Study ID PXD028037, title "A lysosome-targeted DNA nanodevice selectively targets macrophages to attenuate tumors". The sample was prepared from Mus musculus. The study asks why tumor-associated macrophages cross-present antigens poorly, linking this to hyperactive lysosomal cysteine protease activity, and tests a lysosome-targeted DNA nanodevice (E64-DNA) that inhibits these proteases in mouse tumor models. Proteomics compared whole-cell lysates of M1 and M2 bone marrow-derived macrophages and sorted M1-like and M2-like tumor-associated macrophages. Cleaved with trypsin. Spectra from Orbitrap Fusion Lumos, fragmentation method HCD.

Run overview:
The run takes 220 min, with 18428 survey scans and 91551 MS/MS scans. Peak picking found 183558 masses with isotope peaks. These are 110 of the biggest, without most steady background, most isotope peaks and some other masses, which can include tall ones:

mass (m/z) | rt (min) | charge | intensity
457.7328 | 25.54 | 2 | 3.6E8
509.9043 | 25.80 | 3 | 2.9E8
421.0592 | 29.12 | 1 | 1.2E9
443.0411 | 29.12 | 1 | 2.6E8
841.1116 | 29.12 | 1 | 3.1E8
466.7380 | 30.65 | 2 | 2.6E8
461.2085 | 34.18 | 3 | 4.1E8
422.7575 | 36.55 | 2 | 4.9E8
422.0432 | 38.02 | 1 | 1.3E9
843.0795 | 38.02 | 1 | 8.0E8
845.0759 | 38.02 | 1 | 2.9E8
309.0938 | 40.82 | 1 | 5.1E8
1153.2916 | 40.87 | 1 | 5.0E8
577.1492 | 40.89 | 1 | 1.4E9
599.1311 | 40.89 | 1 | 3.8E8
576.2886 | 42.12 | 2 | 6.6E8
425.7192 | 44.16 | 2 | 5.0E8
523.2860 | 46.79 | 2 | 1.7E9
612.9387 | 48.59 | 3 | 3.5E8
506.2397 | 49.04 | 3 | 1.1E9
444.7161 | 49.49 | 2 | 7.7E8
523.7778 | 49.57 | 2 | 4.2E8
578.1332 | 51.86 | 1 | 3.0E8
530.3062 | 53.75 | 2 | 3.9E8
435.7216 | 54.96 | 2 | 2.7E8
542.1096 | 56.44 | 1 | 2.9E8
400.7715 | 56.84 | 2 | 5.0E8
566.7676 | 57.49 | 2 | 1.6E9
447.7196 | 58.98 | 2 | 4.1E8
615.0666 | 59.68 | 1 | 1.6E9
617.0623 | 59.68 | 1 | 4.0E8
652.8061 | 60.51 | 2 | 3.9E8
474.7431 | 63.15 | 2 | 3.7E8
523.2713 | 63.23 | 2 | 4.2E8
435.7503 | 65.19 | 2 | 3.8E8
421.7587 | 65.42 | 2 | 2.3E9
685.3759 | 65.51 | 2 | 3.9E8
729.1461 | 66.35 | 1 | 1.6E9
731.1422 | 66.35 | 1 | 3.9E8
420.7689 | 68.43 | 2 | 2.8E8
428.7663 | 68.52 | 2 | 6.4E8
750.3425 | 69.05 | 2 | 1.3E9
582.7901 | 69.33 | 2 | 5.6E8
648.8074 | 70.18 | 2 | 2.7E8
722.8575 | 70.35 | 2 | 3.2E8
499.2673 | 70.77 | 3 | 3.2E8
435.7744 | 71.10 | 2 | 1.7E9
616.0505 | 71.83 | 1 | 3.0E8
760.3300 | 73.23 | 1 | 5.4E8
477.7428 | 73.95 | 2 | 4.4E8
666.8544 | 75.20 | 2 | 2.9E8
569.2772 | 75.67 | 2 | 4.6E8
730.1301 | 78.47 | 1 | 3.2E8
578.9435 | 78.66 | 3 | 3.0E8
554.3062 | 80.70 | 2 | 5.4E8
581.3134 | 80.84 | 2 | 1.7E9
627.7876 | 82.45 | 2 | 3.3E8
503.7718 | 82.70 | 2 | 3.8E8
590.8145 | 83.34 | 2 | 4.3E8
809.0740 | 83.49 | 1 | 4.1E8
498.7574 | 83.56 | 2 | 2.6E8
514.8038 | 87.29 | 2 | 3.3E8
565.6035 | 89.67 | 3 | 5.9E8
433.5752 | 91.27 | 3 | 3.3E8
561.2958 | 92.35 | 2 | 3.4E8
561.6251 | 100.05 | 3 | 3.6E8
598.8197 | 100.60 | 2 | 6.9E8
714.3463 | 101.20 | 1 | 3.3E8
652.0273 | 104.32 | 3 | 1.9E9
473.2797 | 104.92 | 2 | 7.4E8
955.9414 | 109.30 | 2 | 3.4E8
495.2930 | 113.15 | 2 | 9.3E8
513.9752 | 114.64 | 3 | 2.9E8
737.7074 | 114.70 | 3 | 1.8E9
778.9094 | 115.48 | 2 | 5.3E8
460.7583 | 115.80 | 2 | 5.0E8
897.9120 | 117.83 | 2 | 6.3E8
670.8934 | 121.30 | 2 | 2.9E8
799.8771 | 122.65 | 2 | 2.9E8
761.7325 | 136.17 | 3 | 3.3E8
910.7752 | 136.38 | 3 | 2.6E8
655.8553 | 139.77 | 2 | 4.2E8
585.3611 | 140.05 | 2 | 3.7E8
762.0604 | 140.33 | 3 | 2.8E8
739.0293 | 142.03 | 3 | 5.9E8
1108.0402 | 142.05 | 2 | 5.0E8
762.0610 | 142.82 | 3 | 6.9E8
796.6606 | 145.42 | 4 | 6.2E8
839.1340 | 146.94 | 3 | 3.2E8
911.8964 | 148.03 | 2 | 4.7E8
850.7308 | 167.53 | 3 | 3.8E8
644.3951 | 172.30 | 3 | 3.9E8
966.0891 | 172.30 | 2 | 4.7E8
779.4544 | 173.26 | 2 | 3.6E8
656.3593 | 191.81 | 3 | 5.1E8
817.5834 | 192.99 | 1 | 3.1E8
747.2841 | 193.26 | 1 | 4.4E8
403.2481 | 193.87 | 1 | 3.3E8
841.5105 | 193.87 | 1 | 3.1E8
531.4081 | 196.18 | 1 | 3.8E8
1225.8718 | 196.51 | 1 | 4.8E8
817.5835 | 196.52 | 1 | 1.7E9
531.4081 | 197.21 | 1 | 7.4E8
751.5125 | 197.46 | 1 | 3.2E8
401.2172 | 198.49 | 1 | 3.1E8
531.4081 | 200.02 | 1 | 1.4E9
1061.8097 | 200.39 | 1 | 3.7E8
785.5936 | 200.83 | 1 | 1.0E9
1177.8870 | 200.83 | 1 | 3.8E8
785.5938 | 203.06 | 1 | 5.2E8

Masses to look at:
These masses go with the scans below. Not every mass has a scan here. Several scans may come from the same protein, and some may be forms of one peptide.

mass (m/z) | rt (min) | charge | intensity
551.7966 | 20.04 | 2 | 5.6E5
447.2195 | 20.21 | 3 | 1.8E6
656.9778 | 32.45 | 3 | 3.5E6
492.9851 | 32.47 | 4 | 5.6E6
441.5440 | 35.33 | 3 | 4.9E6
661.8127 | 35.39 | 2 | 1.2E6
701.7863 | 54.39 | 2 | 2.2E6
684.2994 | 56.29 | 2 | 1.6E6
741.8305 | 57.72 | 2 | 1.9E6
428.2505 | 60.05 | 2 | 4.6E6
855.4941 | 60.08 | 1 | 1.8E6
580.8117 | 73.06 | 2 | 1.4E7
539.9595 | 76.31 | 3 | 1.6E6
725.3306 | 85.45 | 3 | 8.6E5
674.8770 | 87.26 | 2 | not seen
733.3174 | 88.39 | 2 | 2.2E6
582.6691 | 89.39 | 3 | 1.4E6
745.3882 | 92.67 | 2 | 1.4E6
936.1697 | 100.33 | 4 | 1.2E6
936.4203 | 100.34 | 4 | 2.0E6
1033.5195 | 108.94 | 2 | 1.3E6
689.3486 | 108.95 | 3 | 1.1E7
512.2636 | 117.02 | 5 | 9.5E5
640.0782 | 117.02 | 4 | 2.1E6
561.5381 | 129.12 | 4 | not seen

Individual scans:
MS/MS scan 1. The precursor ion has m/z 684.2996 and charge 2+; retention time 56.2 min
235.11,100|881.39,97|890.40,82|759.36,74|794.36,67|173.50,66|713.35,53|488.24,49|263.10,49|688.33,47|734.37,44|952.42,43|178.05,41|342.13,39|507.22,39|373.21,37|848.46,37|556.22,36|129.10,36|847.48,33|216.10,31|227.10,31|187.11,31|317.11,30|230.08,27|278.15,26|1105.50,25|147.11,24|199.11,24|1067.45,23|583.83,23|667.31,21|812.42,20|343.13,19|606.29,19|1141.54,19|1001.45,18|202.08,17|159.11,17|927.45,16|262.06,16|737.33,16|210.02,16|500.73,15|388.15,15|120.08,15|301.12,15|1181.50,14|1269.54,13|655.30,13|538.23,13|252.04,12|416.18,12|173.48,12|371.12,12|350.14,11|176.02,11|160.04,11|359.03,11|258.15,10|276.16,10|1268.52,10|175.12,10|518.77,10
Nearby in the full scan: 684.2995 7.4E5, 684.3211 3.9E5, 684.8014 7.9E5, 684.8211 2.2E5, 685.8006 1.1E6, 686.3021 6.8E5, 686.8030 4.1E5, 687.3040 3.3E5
Peak assignments: 147.11 is y1+ +K, 278.15 is y2+ +M, 507.22 is y4+ +ND, 606.29 is y5+ +V, 737.33 is y6+ +M, 794.36 is y7+ +G, 881.39 is y8+ +S, 952.42 is y9+ +A, 1067.45 is y10+ +D, 1181.50 is y11+ +N, 1268.52 is y12+ +S, 187.11 is b2+ +VS, 416.18 is b4+ +ND, 129.10 is y1-H2O+, 159.11 is a2+, 216.10 is int. ASG, 301.12 is int. NDA, 317.11 is int. SND, 388.15 is int. SNDA
Possible peptides:
1) VSNDASGMVNDMK | 99%

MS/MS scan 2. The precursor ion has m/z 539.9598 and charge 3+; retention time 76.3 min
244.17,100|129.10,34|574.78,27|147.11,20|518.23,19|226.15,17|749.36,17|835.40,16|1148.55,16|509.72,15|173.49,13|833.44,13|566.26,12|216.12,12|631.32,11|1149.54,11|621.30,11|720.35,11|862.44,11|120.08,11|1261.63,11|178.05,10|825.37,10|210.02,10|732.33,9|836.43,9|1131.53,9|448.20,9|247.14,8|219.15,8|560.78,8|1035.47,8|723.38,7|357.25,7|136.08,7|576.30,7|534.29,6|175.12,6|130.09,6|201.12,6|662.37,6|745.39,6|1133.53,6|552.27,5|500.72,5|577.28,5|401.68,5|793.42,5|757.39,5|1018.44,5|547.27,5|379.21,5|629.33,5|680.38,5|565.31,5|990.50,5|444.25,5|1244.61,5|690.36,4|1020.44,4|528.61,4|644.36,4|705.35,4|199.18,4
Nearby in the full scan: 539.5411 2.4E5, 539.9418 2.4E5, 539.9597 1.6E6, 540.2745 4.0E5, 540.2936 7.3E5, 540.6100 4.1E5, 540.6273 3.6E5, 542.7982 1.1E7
Peak assignments: 147.11 is y1+ +K, 244.17 is y2+ +P, 357.25 is y3+ +I, 745.39 is y12++, 576.30 is b4+, 705.35 is b5+ +E, 1035.47 is b8+ +NSE, 518.23 is b8++, 1148.55 is b9+ +L, 574.78 is b9++, 1261.63 is b10+ +L, 631.32 is b10++, 129.10 is y1-H2O+, 130.09 is y1-NH3+, 226.15 is y2-H2O+, 401.68 is b6-NH3++, 1018.44 is b8-NH3+, 509.72 is b8-NH3++, 1131.53 is b9-NH3+, 566.26 is b9-NH3++, 1244.61 is b10-NH3+, 534.29 is parent-NH3+++, 448.20 is int. YFH, 120.08 is imm(F), 136.08 is imm(Y)
Possible peptides:
1) KYFHENSELLIPK | 99%

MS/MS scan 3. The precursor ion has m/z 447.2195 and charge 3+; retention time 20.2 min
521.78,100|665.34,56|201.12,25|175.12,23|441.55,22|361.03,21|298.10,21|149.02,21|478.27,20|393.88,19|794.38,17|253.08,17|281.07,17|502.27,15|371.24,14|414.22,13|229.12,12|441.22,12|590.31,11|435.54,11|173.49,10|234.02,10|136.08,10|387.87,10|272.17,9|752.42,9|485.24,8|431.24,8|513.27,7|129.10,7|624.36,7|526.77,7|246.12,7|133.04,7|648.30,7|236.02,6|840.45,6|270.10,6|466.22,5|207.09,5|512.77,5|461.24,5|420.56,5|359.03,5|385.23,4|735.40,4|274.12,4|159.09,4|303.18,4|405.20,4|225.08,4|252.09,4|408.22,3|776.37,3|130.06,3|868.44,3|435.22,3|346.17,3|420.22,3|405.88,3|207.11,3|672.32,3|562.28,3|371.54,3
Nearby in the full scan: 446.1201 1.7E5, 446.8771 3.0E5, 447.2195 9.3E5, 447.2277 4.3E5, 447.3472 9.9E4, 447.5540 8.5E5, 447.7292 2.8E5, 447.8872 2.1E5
Peak assignments: 175.12 is y1+ +R, 371.24 is y3+ +PV, 385.23 is y6++ +QNR, 478.27 is y7++ +W, 521.78 is y8++ +S, 590.31 is y9++ +H, 393.88 is y9+++, 298.10 is b2+ +C(+57.02)H, 624.36 is y5-NH3+, 752.42 is y6-NH3+, 512.77 is y8-H2O++, 513.27 is y8-NH3++, 133.04 is a1+, 270.10 is a2+, 441.22 is parent-H2O+++, 441.55 is parent-NH3+++, 159.09 is imm(W)
Possible peptides:
1) C(+57.02)HSWQNRPVR | 99%

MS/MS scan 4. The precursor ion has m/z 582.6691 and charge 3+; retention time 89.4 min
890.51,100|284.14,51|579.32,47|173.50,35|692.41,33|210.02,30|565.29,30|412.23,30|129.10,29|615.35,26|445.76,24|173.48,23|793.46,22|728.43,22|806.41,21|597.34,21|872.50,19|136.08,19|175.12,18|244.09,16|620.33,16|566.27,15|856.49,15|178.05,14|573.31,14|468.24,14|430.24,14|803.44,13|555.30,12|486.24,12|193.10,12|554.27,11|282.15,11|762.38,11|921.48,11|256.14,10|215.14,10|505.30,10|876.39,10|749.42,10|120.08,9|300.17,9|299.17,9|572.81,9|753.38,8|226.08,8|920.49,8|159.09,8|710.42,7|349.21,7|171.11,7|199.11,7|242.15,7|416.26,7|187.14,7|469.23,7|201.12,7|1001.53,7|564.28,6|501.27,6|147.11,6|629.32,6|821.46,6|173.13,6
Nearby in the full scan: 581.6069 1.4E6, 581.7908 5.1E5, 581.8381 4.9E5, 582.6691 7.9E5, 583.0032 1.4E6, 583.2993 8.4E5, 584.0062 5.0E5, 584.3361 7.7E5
Peak assignments: 175.12 is y1+ +R, 416.26 is y3+ +QI, 579.32 is y4+ +Y, 692.41 is y5+ +L, 793.46 is y6+ +T, 890.51 is y7+ +P, 445.76 is y7++, 615.35 is b6+, 728.43 is b7+ +L, 856.49 is b8+ +Q, 872.50 is y7-H2O+, 501.27 is y8-NH3++, 597.34 is b6-H2O+, 299.17 is b6-H2O++, 710.42 is b7-H2O+, 136.08 is imm(Y)
Possible peptides:
1) KVTQGTLQPTLYQIR | 99%

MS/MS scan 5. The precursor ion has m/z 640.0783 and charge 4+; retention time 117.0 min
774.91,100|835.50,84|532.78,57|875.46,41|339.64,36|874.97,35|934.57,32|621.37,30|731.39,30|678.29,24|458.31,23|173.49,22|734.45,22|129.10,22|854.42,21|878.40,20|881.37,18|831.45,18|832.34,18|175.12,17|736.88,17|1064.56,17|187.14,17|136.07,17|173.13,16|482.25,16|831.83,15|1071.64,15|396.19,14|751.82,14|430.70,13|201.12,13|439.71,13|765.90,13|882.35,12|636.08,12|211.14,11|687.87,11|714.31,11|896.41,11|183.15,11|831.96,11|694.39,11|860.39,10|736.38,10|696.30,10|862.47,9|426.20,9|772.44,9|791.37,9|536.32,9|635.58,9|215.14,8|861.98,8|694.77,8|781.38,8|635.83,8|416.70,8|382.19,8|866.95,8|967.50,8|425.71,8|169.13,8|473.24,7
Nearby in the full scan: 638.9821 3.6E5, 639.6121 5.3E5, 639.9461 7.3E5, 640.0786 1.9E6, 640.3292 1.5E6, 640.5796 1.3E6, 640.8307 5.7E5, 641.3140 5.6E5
Peak assignments: 175.12 is y1+ +R, 458.31 is y4+ +GLL, 621.37 is y5+ +Y, 734.45 is y6+ +L, 835.50 is y7+ +T, 934.57 is y8+ +V, 1071.64 is y9+ +H, 536.32 is y9++, 687.87 is y12++ +DST, 731.39 is y13++ +S, 774.91 is y14++ +S, 831.45 is y15++ +I, 874.97 is y16++ +S, 696.30 is b6+, 896.41 is b8+ +LS, 765.90 is y14-H2O++, 678.29 is b6-H2O+, 339.64 is b6-H2O++, 791.37 is b7-H2O+, 396.19 is b7-H2O++, 878.40 is b8-H2O+, 439.71 is b8-H2O++, 635.58 is parent-H2O++++, 635.83 is parent-NH3++++, 173.13 is int. LS-CO, 187.14 is int. TL-CO, 201.12 is int. LS, 215.14 is int. TL, 136.07 is imm(Y), 636.08 is parent-NH3++++ 13C, 875.46 is y16++ 13C
Possible peptides:
1) EGKEHDLSISSDSTHVTLYGLLR | 99%

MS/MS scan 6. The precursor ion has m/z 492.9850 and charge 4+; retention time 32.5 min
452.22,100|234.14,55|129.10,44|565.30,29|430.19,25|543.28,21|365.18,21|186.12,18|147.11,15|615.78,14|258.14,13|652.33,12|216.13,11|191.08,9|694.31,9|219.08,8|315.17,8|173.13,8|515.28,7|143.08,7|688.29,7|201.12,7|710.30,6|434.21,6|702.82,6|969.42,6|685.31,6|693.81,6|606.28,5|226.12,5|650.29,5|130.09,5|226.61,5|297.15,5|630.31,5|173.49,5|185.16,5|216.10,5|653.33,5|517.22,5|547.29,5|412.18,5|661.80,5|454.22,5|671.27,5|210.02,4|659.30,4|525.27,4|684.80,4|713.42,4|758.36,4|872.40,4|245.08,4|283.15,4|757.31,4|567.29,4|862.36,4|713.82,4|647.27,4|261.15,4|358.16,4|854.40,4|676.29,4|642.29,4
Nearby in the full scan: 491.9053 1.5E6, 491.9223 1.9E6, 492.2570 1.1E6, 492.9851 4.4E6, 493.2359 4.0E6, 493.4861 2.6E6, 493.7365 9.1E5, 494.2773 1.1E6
Peak assignments: 147.11 is y1+ +K, 234.14 is y2+ +S, 365.18 is y3+ +M, 452.22 is y4+ +S, 226.61 is y4++, 565.30 is y5+ +L, 283.15 is y5++, 652.33 is y6+ +S, 854.40 is y8+ +DS, 969.42 is y9+ +D, 606.28 is y11++ +NK, 713.82 is y13++ +SQ, 186.12 is b2+ +GK, 315.17 is b3+ +E, 430.19 is b4+ +D, 543.28 is b5+ +I, 630.31 is b6+ +S, 758.36 is b7+ +Q, 872.40 is b8+ +N, 615.78 is b11++ +KDD, 659.30 is b12++ +S, 702.82 is b13++ +S, 129.10 is y1-H2O+, 130.09 is y1-NH3+, 216.13 is y2-H2O+, 434.21 is y4-H2O+, 547.29 is y5-H2O+, 661.80 is y12-NH3++, 297.15 is b3-H2O+, 412.18 is b4-H2O+, 525.27 is b5-H2O+, 650.29 is b12-H2O++, 693.81 is b13-H2O++, 694.31 is b13-NH3++, 515.28 is a5+, 173.13 is int. IS-CO, 191.08 is int. SM-CO, 201.12 is int. IS, 216.10 is int. SQ, 219.08 is int. SM, 245.08 is int. ED, 258.14 is int. KE, 358.16 is int. EDI
Possible peptides:
1) GKEDISQNKDDSSLSMSK | 99%

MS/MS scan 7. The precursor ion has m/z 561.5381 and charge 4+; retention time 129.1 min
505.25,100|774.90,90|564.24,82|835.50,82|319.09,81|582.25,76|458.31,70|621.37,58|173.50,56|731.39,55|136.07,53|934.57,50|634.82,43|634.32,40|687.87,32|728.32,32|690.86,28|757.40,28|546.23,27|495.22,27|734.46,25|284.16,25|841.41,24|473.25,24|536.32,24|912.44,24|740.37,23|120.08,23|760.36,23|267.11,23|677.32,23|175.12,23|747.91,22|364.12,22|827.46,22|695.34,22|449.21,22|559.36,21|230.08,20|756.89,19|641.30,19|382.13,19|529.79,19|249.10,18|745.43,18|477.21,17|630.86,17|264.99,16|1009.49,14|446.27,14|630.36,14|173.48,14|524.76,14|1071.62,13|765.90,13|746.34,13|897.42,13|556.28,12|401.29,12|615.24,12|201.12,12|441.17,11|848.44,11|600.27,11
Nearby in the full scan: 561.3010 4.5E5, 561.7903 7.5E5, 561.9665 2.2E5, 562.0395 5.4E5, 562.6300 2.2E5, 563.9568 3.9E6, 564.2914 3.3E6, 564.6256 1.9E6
Relative to scan 5, the neutral mass is about 314.16 Da lighter. Recurring here: that scan's y6+, y7+, y8+, y9+, y9++, y12++, y13++ and y14++. Moved by the same mass: scan 5's b6+ to 382.13 (b3+ here), b8+ to 582.25 (b5+ here).
Peak assignments: 175.12 is y1+ +R, 401.29 is y3+ +LL, 458.31 is y4+ +G, 621.37 is y5+ +Y, 734.46 is y6+ +L, 835.50 is y7+ +T, 934.57 is y8+ +V, 1071.62 is y9+ +H, 536.32 is y9++, 630.36 is y11++ +ST, 687.87 is y12++ +D, 731.39 is y13++ +S, 774.90 is y14++ +S, 267.11 is b2+ +EH, 382.13 is b3+ +D, 495.22 is b4+ +L, 582.25 is b5+ +S, 695.34 is b6+ +I, 765.90 is y14-H2O++, 249.10 is b2-H2O+, 364.12 is b3-H2O+, 477.21 is b4-H2O+, 564.24 is b5-H2O+, 677.32 is b6-H2O+, 746.34 is b14-H2O++, 201.12 is int. LS, 441.17 is int. DSTH, 136.07 is imm(Y), 630.86 is y11++ 13C
Possible peptides:
1) EHDLSISSDSTHVTLYGLLR | 99%

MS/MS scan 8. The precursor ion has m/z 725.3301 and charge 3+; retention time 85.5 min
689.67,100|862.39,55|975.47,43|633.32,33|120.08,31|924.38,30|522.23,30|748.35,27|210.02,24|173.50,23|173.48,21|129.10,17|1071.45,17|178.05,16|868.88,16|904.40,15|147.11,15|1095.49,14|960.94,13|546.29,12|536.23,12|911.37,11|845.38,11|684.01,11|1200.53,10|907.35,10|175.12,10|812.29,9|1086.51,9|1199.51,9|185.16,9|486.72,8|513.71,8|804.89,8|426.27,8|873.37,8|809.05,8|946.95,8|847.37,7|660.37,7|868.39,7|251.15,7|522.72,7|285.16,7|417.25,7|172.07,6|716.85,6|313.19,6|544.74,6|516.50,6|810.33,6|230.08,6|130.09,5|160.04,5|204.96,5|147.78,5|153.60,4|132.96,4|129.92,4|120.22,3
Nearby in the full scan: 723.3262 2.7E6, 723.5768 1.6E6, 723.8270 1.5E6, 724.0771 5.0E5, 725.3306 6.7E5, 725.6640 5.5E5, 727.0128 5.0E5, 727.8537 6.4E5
Peak assignments: 175.12 is y1+ +R, 417.25 is y3+ +IE, 546.29 is y4+ +E, 633.32 is y5+ +S, 748.35 is y6+ +D, 862.39 is y7+ +N, 975.47 is y8+ +L, 810.33 is b8+, 924.38 is b9+ +N, 1071.45 is b10+ +F, 536.23 is b10++, 1199.51 is b11+ +Q, 1086.51 is y9-NH3+, 907.35 is b9-NH3+, 120.08 is imm(F)
Possible peptides:
1) AN(+0.98)NLHSGDNFQLNDSEIER | 60%
2) ANN(+0.98)LHSGDNFQLNDSEIER | 30%
The fragments leave the site open.

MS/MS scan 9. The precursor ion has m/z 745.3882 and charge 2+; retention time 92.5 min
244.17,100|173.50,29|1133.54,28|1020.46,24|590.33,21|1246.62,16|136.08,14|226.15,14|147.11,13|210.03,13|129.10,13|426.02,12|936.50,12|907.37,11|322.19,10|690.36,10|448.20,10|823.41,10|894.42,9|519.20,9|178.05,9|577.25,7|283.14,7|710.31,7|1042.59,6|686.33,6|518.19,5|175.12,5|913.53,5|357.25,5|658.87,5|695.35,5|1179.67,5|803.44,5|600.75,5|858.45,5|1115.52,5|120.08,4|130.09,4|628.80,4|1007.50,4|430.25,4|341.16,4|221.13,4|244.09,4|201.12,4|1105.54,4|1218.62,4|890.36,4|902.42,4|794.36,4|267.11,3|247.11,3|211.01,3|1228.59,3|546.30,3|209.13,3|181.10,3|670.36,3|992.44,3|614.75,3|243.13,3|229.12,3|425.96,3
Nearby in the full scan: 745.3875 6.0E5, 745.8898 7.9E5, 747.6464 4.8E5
Against scan 2, the neutral mass is about 128.10 Da lighter. The peaks in common include that scan's y1+, y2+ and y3+. Shifted by that mass: that scan's b4+ to 448.20 (b3+ here), b5+ to 577.25 (b4+ here), b8+ to 907.37 (b7+ here), b9+ to 1020.46 (b8+ here), b10+ to 1133.54 (b9+ here).
Peak assignments: 147.11 is y1+ +K, 244.17 is y2+ +P, 357.25 is y3+ +I, 913.53 is y8+, 1042.59 is y9+ +E, 1179.67 is y10+ +H, 590.33 is y10++, 448.20 is b3+ +YFH, 577.25 is b4+ +E, 907.37 is b7+ +NSE, 1020.46 is b8+ +L, 1133.54 is b9+ +L, 1246.62 is b10+ +I, 130.09 is y1-NH3+, 890.36 is b7-NH3+, 1115.52 is b9-H2O+, 1228.59 is b10-H2O+, 283.14 is a2+, 1105.54 is a9+, 1218.62 is a10+, 243.13 is int. EL, 267.11 is int. HE, 120.08 is imm(F), 136.08 is imm(Y)
Possible peptides:
1) YFHENSELLIPK | 99%

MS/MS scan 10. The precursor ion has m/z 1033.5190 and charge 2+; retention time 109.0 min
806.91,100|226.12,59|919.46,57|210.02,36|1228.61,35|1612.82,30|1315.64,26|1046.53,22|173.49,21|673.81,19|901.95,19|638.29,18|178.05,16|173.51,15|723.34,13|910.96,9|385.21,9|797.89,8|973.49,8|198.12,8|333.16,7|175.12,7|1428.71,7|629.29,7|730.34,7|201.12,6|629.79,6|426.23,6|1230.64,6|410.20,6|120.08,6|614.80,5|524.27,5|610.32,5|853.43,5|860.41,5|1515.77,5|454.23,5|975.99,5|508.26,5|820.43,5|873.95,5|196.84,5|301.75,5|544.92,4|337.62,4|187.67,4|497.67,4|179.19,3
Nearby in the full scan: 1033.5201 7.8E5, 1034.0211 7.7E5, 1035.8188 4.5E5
Peak assignments: 175.12 is y1+ +R, 723.34 is y6+, 860.41 is y7+ +H, 973.49 is y8+ +L, 1228.61 is y11+ +PAS, 614.80 is y11++, 1315.64 is y12+ +S, 1428.71 is y13+ +L, 1515.77 is y14+ +S, 1612.82 is y15+ +P, 806.91 is y15++, 919.46 is y17++ +PQ, 975.99 is y18++ +L, 454.23 is b4+, 797.89 is y15-H2O++, 910.96 is y17-NH3++, 820.43 is b8-H2O+, 201.12 is a2+, 198.12 is int. PQ-CO, 226.12 is int. PQ, 333.16 is int. QGF, 385.21 is int. PSLS, 410.20 is int. PQPS, 610.32 is int. PQPSLS, 120.08 is imm(F)
Possible peptides:
1) DLPQPSLSPASLHSQGFER | 99%

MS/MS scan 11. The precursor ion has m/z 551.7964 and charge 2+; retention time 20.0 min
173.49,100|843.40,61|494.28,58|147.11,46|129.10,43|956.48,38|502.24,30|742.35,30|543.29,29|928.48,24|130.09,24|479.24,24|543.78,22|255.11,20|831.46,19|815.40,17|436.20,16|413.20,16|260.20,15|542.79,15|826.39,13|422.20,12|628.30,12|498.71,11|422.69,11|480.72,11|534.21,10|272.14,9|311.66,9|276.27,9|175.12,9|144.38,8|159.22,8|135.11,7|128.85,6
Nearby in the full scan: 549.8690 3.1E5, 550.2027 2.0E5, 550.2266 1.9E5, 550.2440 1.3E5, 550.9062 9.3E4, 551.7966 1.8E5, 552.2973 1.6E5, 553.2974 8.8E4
Peak assignments: 147.11 is y1+ +K, 260.20 is y2+ +L, 831.46 is y8+, 494.28 is y9++ +R, 272.14 is b2+ +DR, 628.30 is b6+, 742.35 is b7+ +N, 843.40 is b8+ +T, 422.20 is b8++, 956.48 is b9+ +L, 129.10 is y1-H2O+, 130.09 is y1-NH3+, 255.11 is b2-NH3+, 413.20 is b8-H2O++, 815.40 is a8+, 928.48 is a9+, 542.79 is parent-H2O++, 543.29 is parent-NH3++
Possible peptides:
1) DRPTTGNTLK | 99%

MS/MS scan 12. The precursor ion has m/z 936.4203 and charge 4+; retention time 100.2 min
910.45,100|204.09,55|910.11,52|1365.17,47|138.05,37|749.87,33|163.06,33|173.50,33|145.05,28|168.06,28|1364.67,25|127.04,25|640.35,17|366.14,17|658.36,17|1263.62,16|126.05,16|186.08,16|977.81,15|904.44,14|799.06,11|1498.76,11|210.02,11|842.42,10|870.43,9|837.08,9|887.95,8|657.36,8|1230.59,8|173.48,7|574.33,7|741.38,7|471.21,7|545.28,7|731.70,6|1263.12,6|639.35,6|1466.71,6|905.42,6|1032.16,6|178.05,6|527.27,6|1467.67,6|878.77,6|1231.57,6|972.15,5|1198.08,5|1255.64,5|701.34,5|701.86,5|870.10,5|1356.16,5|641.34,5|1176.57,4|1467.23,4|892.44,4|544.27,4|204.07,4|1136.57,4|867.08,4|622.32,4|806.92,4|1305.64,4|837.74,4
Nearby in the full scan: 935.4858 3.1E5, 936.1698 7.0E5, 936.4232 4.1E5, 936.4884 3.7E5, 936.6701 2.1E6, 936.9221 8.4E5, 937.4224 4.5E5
Peak assignments: 574.33 is y5+, 1136.57 is y10+, 701.34 is y12++ +HQ, 1498.76 is y13+ +P, 749.87 is y13++, 471.21 is b3+ +WFH, 138.05 is oxonium HexNAc fragment, 168.06 is oxonium HexNAc-2H2O, 186.08 is oxonium HexNAc-H2O, 204.09 is oxonium HexNAc, 366.14 is oxonium HexHexNAc, 842.42 is Y0+++, 910.11 is Y1+++, 977.81 is Y2+++, 1263.12 is Y0++, 1364.67 is Y1++, 910.45 is Y1+++ 13C, 1263.62 is Y0++ 13C, 1365.17 is Y1++ 13C
Possible peptides:
1) WFHN(+1216.42)ESLIPHQDANYVIQSAR as its M+1 isotope | 90%

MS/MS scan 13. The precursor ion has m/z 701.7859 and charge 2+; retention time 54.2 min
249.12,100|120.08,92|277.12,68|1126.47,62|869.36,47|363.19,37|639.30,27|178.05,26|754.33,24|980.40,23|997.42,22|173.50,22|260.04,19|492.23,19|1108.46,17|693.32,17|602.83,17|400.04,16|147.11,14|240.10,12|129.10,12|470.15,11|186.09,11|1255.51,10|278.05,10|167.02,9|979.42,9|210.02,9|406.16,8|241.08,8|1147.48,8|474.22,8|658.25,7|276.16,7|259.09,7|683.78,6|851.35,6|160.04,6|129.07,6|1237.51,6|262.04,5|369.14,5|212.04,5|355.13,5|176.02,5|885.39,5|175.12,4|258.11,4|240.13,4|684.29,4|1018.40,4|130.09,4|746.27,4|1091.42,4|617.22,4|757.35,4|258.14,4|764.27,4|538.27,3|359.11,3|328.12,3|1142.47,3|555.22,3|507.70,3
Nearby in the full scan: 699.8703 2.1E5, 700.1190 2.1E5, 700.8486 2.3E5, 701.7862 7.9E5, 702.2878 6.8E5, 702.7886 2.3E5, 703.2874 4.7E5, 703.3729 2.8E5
Peak assignments: 147.11 is y1+ +K, 276.16 is y2+ +E, 363.19 is y3+ +S, 492.23 is y4+ +E, 639.30 is y5+ +F, 754.33 is y6+ +D, 869.36 is y7+ +D, 997.42 is y8+ +Q, 1126.47 is y9+ +E, 1255.51 is y10+ +E, 277.12 is b2+ +FE, 406.16 is b3+ +E, 764.27 is b6+ +QDD, 129.10 is y1-H2O+, 130.09 is y1-NH3+, 258.14 is y2-H2O+, 474.22 is y4-H2O+, 851.35 is y7-H2O+, 979.42 is y8-H2O+, 980.40 is y8-NH3+, 1108.46 is y9-H2O+, 555.22 is y9-NH3++, 1237.51 is y10-H2O+, 746.27 is b6-H2O+, 249.12 is a2+, 240.10 is int. EQ-H2O, 258.11 is int. EQ, 120.08 is imm(F)
Possible peptides:
1) FEEQDDFESEK | 99%

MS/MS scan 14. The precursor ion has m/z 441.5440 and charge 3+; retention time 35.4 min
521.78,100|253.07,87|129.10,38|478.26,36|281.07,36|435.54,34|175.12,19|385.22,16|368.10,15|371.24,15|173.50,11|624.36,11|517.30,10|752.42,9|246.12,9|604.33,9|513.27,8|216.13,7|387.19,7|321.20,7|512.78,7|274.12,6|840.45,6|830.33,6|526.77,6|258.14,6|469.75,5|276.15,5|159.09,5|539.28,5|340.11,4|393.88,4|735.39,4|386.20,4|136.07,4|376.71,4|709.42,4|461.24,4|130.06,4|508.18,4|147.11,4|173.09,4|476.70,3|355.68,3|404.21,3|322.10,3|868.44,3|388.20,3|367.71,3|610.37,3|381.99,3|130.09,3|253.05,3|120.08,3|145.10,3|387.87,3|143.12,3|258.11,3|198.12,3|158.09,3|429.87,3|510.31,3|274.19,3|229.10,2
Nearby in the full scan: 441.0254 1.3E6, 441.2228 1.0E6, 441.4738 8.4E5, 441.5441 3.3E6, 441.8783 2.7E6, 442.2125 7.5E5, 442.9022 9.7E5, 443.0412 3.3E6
Relative to scan 3, this peptide measures about 17.03 Da lighter. Shared peaks include that scan's y1+, y3+, y6++, y7++, y8++ and y9+++. Shifted by that mass: that scan's b2+ to 281.07.
Peak assignments: 175.12 is y1+ +R, 274.19 is y2+ +V, 371.24 is y3+ +P, 321.20 is y5++ +NR, 385.22 is y6++ +Q, 478.26 is y7++ +W, 521.78 is y8++ +S, 393.88 is y9+++ +H, 281.07 is b2+ +C(+39.99)H, 368.10 is b3+ +S, 476.70 is b7++, 158.09 is y1-NH3+, 510.31 is y4-NH3+, 624.36 is y5-NH3+, 752.42 is y6-NH3+, 376.71 is y6-NH3++, 469.75 is y7-NH3++, 512.78 is y8-H2O++, 253.07 is a2+, 340.11 is a3+, 435.54 is parent-H2O+++, 246.12 is int. SW-CO, 274.12 is int. SW, 159.09 is imm(W), 513.27 is y8-H2O++ 13C
Possible peptides:
1) C(+39.99)HSWQNRPVR | 75%

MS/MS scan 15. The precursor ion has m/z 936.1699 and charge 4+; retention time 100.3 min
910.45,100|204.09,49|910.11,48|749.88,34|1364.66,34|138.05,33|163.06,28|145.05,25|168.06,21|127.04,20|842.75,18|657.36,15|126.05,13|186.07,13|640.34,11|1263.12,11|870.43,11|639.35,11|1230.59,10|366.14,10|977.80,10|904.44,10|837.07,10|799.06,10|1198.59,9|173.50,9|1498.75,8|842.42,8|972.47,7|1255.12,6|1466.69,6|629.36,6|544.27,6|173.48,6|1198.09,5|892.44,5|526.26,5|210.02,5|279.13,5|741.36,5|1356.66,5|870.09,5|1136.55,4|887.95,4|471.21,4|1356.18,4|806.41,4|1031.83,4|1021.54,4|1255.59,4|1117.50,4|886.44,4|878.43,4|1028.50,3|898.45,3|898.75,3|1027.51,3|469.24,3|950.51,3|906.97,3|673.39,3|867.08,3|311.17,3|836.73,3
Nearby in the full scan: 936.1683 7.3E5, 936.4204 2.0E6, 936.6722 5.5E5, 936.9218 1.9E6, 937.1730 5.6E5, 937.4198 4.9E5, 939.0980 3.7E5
Peak assignments: 673.39 is y6+, 950.51 is y8+ +NY, 1021.54 is y9+ +A, 1136.55 is y10+ +D, 1498.75 is y13+ +PHQ, 749.88 is y13++, 806.41 is y14++ +I, 471.21 is b3+ +WFH, 1027.51 is b8+, 741.36 is y13-NH3++, 138.05 is oxonium HexNAc fragment, 168.06 is oxonium HexNAc-2H2O, 186.07 is oxonium HexNAc-H2O, 204.09 is oxonium HexNAc, 366.14 is oxonium HexHexNAc, 842.42 is Y0+++, 910.11 is Y1+++, 977.80 is Y2+++, 1031.83 is Y3+++, 1263.12 is Y0++, 1364.66 is Y1++, 842.75 is Y0+++ 13C, 910.45 is Y1+++ 13C, 1028.50 is b8+ 13C
Possible peptides:
1) WFHN(+1216.42)ESLIPHQDANYVIQSAR | 90%

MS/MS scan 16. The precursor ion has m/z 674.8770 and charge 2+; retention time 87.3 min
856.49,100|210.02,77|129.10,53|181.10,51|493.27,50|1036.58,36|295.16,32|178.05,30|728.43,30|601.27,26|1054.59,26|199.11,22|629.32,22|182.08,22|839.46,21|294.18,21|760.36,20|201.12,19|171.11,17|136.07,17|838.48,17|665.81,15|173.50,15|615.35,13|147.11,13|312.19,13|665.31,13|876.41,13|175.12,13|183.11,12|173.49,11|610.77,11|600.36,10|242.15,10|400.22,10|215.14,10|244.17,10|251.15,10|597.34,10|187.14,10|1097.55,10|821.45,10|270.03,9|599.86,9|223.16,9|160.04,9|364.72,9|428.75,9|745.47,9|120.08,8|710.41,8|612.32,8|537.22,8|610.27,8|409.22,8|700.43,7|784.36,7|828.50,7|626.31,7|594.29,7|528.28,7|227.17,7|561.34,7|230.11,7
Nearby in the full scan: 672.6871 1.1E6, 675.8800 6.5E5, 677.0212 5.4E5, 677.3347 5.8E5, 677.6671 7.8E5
Against scan 4, this peptide measures about 397.25 Da lighter. The peaks in common include that scan's b6+, b7+ and b8+. Shifted by that mass: that scan's y4+ to 182.08 (y1+ here), y5+ to 295.16 (y2+ here), y7+ to 493.27 (y4+ here).
Peak assignments: 182.08 is y1+ +Y, 295.16 is y2+ +L, 493.27 is y4+ +PT, 615.35 is b6+, 728.43 is b7+ +L, 364.72 is b7++, 856.49 is b8+ +Q, 428.75 is b8++, 1054.59 is b10+ +PT, 312.19 is b3-NH3+, 597.34 is b6-H2O+, 838.48 is b8-H2O+, 839.46 is b8-NH3+, 1036.58 is b10-H2O+, 700.43 is a7+, 828.50 is a8+, 400.22 is int. QGTL, 136.07 is imm(Y)
Possible peptides:
1) KVTQGTLQPTLY | 85%

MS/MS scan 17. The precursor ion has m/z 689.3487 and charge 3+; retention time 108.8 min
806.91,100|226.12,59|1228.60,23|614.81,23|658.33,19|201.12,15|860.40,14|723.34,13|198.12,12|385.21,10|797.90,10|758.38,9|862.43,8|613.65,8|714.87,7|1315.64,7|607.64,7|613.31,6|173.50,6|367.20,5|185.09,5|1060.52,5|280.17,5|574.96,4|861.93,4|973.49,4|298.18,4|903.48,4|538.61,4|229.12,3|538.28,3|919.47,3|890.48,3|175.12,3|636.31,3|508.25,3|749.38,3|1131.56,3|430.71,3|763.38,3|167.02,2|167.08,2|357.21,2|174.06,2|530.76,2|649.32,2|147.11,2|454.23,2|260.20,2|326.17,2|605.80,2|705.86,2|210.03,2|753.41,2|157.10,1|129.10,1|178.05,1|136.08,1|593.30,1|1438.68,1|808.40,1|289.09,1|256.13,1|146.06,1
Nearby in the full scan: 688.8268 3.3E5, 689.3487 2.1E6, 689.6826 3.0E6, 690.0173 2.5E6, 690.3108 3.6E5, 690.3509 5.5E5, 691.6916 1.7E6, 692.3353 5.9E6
The same neutral mass as scan 10, in a different charge state and at about the same time. Shared peaks include that scan's y6+, y7+, y8+, y11+, y11++, y12+, y15++ and y17++.
Peak assignments: 175.12 is y1+ +R, 226.12 is y3++ +FE, 508.25 is y4+ +G, 636.31 is y5+ +Q, 723.34 is y6+ +S, 860.40 is y7+ +H, 430.71 is y7++, 973.49 is y8+ +L, 1060.52 is y9+ +S, 530.76 is y9++, 1131.56 is y10+ +A, 1228.60 is y11+ +P, 614.81 is y11++, 1315.64 is y12+ +S, 658.33 is y12++, 714.87 is y13++ +L, 758.38 is y14++ +S, 806.91 is y15++ +P, 919.47 is y17++ +PQ, 613.31 is y17+++, 229.12 is b2+ +DL, 326.17 is b3+ +P, 454.23 is b4+ +Q, 605.80 is y11-H2O++, 649.32 is y12-H2O++, 705.86 is y13-H2O++, 749.38 is y14-H2O++, 797.90 is y15-H2O++, 861.93 is y16-H2O++, 862.43 is y16-NH3++, 201.12 is a2+, 298.18 is a3+, 157.10 is int. PS-CO, 167.08 is int. PS-H2O, 185.09 is int. PS, 256.13 is int. SPA, 385.21 is int. PSLS, 613.65 is y17+++ 13C
Possible peptides:
1) DLPQPSLSPASLHSQGFER | 99%

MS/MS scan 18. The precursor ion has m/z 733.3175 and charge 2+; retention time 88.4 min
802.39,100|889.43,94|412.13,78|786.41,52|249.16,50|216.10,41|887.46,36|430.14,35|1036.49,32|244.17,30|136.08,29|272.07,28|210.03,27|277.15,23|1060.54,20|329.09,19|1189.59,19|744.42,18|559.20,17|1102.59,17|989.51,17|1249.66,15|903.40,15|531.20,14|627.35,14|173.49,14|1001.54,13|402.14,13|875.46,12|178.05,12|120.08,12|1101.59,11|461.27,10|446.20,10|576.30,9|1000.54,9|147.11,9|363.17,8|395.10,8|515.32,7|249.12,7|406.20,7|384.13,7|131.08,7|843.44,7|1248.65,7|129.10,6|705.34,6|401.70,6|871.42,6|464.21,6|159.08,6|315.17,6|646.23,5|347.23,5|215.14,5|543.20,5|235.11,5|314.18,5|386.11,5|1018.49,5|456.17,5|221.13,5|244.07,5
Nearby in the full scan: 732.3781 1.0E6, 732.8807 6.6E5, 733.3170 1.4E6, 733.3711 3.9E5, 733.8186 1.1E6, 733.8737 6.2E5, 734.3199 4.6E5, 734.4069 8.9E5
Peak assignments: 147.11 is y1+ +K, 347.23 is y3+ +SI, 461.27 is y4+ +N, 576.30 is y5+ +D, 705.34 is y6+ +E, 802.39 is y7+ +P, 401.70 is y7++, 889.43 is y8+ +S, 1036.49 is y9+ +F, 272.07 is b2+ +C(+57.02)Q(-17.03), 329.09 is b3+ +G, 430.14 is b4+ +T, 129.10 is y1-H2O+, 871.42 is y8-H2O+, 1018.49 is y9-H2O+, 412.13 is b4-H2O+, 559.20 is b5-H2O+, 646.23 is b6-H2O+, 244.07 is a2+, 402.14 is a4+, 131.08 is int. GT-CO, 159.08 is int. GT, 221.13 is int. TF-CO, 235.11 is int. FS, 249.12 is int. TF, 315.17 is int. NSI, 456.17 is int. PEDN, 543.20 is int. PEDNS, 120.08 is imm(F)
Possible peptides:
1) C(+57.02)Q(-17.03)GTFSPEDNSIK | 75%

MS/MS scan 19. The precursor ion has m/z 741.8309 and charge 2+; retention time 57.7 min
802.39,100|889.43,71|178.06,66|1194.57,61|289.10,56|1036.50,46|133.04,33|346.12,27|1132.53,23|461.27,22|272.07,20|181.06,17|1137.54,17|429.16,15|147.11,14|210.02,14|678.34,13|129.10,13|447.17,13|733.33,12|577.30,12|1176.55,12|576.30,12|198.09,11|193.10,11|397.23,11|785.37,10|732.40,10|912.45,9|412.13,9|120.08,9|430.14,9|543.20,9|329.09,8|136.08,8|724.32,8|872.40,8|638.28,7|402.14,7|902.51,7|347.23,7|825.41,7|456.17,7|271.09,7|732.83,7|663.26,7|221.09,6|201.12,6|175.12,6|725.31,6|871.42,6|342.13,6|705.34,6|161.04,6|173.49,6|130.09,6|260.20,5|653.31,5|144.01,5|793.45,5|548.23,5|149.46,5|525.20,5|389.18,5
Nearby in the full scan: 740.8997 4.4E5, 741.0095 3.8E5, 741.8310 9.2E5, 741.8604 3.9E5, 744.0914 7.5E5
Peak assignments: 147.11 is y1+ +K, 260.20 is y2+ +I, 347.23 is y3+ +S, 461.27 is y4+ +N, 576.30 is y5+ +D, 705.34 is y6+ +E, 802.39 is y7+ +P, 889.43 is y8+ +S, 1036.50 is y9+ +F, 1137.54 is y10+ +T, 1194.57 is y11+ +G, 289.10 is b2+ +C(+57.02)Q, 346.12 is b3+ +G, 447.17 is b4+ +T, 129.10 is y1-H2O+, 130.09 is y1-NH3+, 785.37 is y7-NH3+, 871.42 is y8-H2O+, 872.40 is y8-NH3+, 1176.55 is y11-H2O+, 271.09 is b2-H2O+, 272.07 is b2-NH3+, 329.09 is b3-NH3+, 429.16 is b4-H2O+, 430.14 is b4-NH3+, 663.26 is b6-H2O+, 133.04 is a1+, 201.12 is int. SI, 342.13 is int. PED, 456.17 is int. PEDN, 543.20 is int. PEDNS, 120.08 is imm(F)
Possible peptides:
1) C(+57.02)QGTFSPEDNSIK | 99%

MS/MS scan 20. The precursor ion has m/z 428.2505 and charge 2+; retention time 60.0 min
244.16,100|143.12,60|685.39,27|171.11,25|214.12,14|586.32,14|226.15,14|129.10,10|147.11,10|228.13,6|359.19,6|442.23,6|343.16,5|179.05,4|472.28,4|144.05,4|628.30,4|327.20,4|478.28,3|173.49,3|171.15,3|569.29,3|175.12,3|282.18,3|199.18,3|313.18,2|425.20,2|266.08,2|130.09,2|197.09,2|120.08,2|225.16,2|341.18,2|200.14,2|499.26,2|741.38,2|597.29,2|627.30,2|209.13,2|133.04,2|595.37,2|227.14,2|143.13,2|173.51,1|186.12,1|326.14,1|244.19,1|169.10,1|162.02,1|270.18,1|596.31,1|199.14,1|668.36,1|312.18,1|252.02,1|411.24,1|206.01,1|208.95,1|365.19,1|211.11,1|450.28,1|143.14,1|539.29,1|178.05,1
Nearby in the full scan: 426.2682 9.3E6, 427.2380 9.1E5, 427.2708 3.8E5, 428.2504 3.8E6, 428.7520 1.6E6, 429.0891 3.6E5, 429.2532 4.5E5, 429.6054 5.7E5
Peak assignments: 147.11 is y1+ +K, 244.16 is y2+ +P, 359.19 is y3+ +D, 472.28 is y4+ +L, 586.32 is y5+ +N, 685.39 is y6+ +V, 171.11 is b2+ +AV, 270.18 is b3+ +V, 129.10 is y1-H2O+, 130.09 is y1-NH3+, 226.15 is y2-H2O+, 227.14 is y2-NH3+, 341.18 is y3-H2O+, 569.29 is y5-NH3+, 668.36 is y6-NH3+, 143.12 is a2+, 171.15 is int. VV-CO, 186.12 is int. VN-CO, 199.14 is int. VV, 200.14 is int. NL-CO, 214.12 is int. VN, 228.13 is int. NL, 313.18 is int. VVN, 327.20 is int. VNL, 343.16 is int. NLD, 442.23 is int. VNLD
Possible peptides:
1) AVVNLDPK | 99%

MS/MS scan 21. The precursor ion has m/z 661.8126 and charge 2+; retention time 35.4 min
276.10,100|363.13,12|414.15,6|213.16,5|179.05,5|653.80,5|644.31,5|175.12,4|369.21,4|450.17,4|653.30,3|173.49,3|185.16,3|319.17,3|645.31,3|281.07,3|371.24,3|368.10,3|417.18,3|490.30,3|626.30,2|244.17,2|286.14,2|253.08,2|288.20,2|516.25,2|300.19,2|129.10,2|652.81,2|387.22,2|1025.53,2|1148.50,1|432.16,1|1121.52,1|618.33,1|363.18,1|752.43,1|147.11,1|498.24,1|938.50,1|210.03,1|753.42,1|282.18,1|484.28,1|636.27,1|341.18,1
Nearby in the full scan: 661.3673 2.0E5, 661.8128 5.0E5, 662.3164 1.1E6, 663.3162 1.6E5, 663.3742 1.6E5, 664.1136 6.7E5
Peak assignments: none
Possible peptides: unidentified

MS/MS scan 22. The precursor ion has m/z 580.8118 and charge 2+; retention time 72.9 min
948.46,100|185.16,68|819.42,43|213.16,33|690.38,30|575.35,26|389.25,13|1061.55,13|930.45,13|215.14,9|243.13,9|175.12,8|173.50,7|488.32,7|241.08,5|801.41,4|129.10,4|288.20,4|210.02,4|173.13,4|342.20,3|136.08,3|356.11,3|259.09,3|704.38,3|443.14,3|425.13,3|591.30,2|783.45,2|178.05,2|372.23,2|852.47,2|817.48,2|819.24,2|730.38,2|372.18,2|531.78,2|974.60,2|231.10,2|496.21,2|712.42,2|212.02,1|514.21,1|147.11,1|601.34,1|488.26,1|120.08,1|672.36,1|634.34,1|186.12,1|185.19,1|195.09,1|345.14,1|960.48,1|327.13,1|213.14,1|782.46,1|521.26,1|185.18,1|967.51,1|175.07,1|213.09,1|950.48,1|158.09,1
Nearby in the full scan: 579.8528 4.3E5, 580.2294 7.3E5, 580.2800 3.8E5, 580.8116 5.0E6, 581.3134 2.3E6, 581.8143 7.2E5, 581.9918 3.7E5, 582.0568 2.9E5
Peak assignments: 175.12 is y1+ +R, 288.20 is y2+ +L, 389.25 is y3+ +T, 488.32 is y4+ +V, 575.35 is y5+ +S, 690.38 is y6+ +D, 819.42 is y7+ +E, 948.46 is y8+ +E, 1061.55 is y9+ +L, 213.16 is b2+ +VL, 342.20 is b3+ +E, 158.09 is y1-NH3+, 372.23 is y3-NH3+, 801.41 is y7-H2O+, 930.45 is y8-H2O+, 185.16 is a2+, 215.14 is int. TL, 231.10 is int. EE-CO, 241.08 is int. EE-H2O, 243.13 is int. LE, 259.09 is int. EE, 372.18 is int. LEE
Possible peptides:
1) VLEEDSVTLR | 99%

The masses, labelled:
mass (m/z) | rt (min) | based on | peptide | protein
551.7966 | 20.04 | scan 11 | DRPTTGNTLK | Micu1
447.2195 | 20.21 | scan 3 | C(+57.02)HSWQNRPVR | Fcgr4
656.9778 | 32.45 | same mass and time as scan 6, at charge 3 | GKEDISQNKDDSSLSMSK | Osbpl8
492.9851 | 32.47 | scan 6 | GKEDISQNKDDSSLSMSK | Osbpl8
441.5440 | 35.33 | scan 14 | C(+39.99)HSWQNRPVR (uncertain) | Fcgr4, if the peptide is right
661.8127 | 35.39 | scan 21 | no label | -
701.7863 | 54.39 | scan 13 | FEEQDDFESEK | Osbpl8
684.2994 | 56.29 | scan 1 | VSNDASGMVNDMK | Nup214
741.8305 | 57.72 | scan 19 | C(+57.02)QGTFSPEDNSIK | Fcgr4
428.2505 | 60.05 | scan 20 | AVVNLDPK | Fcgr4
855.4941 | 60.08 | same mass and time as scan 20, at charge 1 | AVVNLDPK | Fcgr4
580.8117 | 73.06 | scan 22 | VLEEDSVTLR | Fcgr4
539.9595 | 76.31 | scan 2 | KYFHENSELLIPK | Fcgr4
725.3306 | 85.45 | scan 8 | AN(+0.98)NLHSGDNFQLNDSEIER (site uncertain) | Osbpl8
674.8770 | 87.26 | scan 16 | KVTQGTLQPTLY | Flii
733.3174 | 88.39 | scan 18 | C(+57.02)Q(-17.03)GTFSPEDNSIK (uncertain) | Fcgr4, if the peptide is right
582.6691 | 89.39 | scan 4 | KVTQGTLQPTLYQIR | Flii
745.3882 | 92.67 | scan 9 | YFHENSELLIPK | Fcgr4
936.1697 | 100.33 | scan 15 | WFHN(+1216.42)ESLIPHQDANYVIQSAR | Fcgr4
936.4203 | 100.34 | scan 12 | WFHN(+1216.42)ESLIPHQDANYVIQSAR as its M+1 isotope | Fcgr4
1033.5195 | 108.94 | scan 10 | DLPQPSLSPASLHSQGFER | Osbpl8
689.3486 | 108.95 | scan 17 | DLPQPSLSPASLHSQGFER | Osbpl8
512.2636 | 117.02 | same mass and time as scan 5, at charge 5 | EGKEHDLSISSDSTHVTLYGLLR | Osbpl8
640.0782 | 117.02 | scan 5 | EGKEHDLSISSDSTHVTLYGLLR | Osbpl8
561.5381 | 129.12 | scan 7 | EHDLSISSDSTHVTLYGLLR | Osbpl8

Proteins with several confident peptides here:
- Scans 2, 3, 9, 12, 15, 19, 20 and 22: 7 peptides of Low affinity immunoglobulin gamma Fc region receptor III-A (Fcgr4, A0A0B4J1G0). These scans cover residues 25-32, 36-79, 127-136 and 148-160 of its 249 residues. Scans 14 and 18 may belong here too.
- Scans 4 and 16: 2 peptides of Protein flightless-1 homolog (Flii, Q9JJ28). These scans cover residues 1048-1062 of its 1271 residues.
- Scans 5, 6, 7, 8, 10, 13 and 17: 6 peptides of Oxysterol-binding protein-related protein 8 (Osbpl8, B9EJ86). These scans cover residues 58-94, 277-318 and 675-685 of its 889 residues.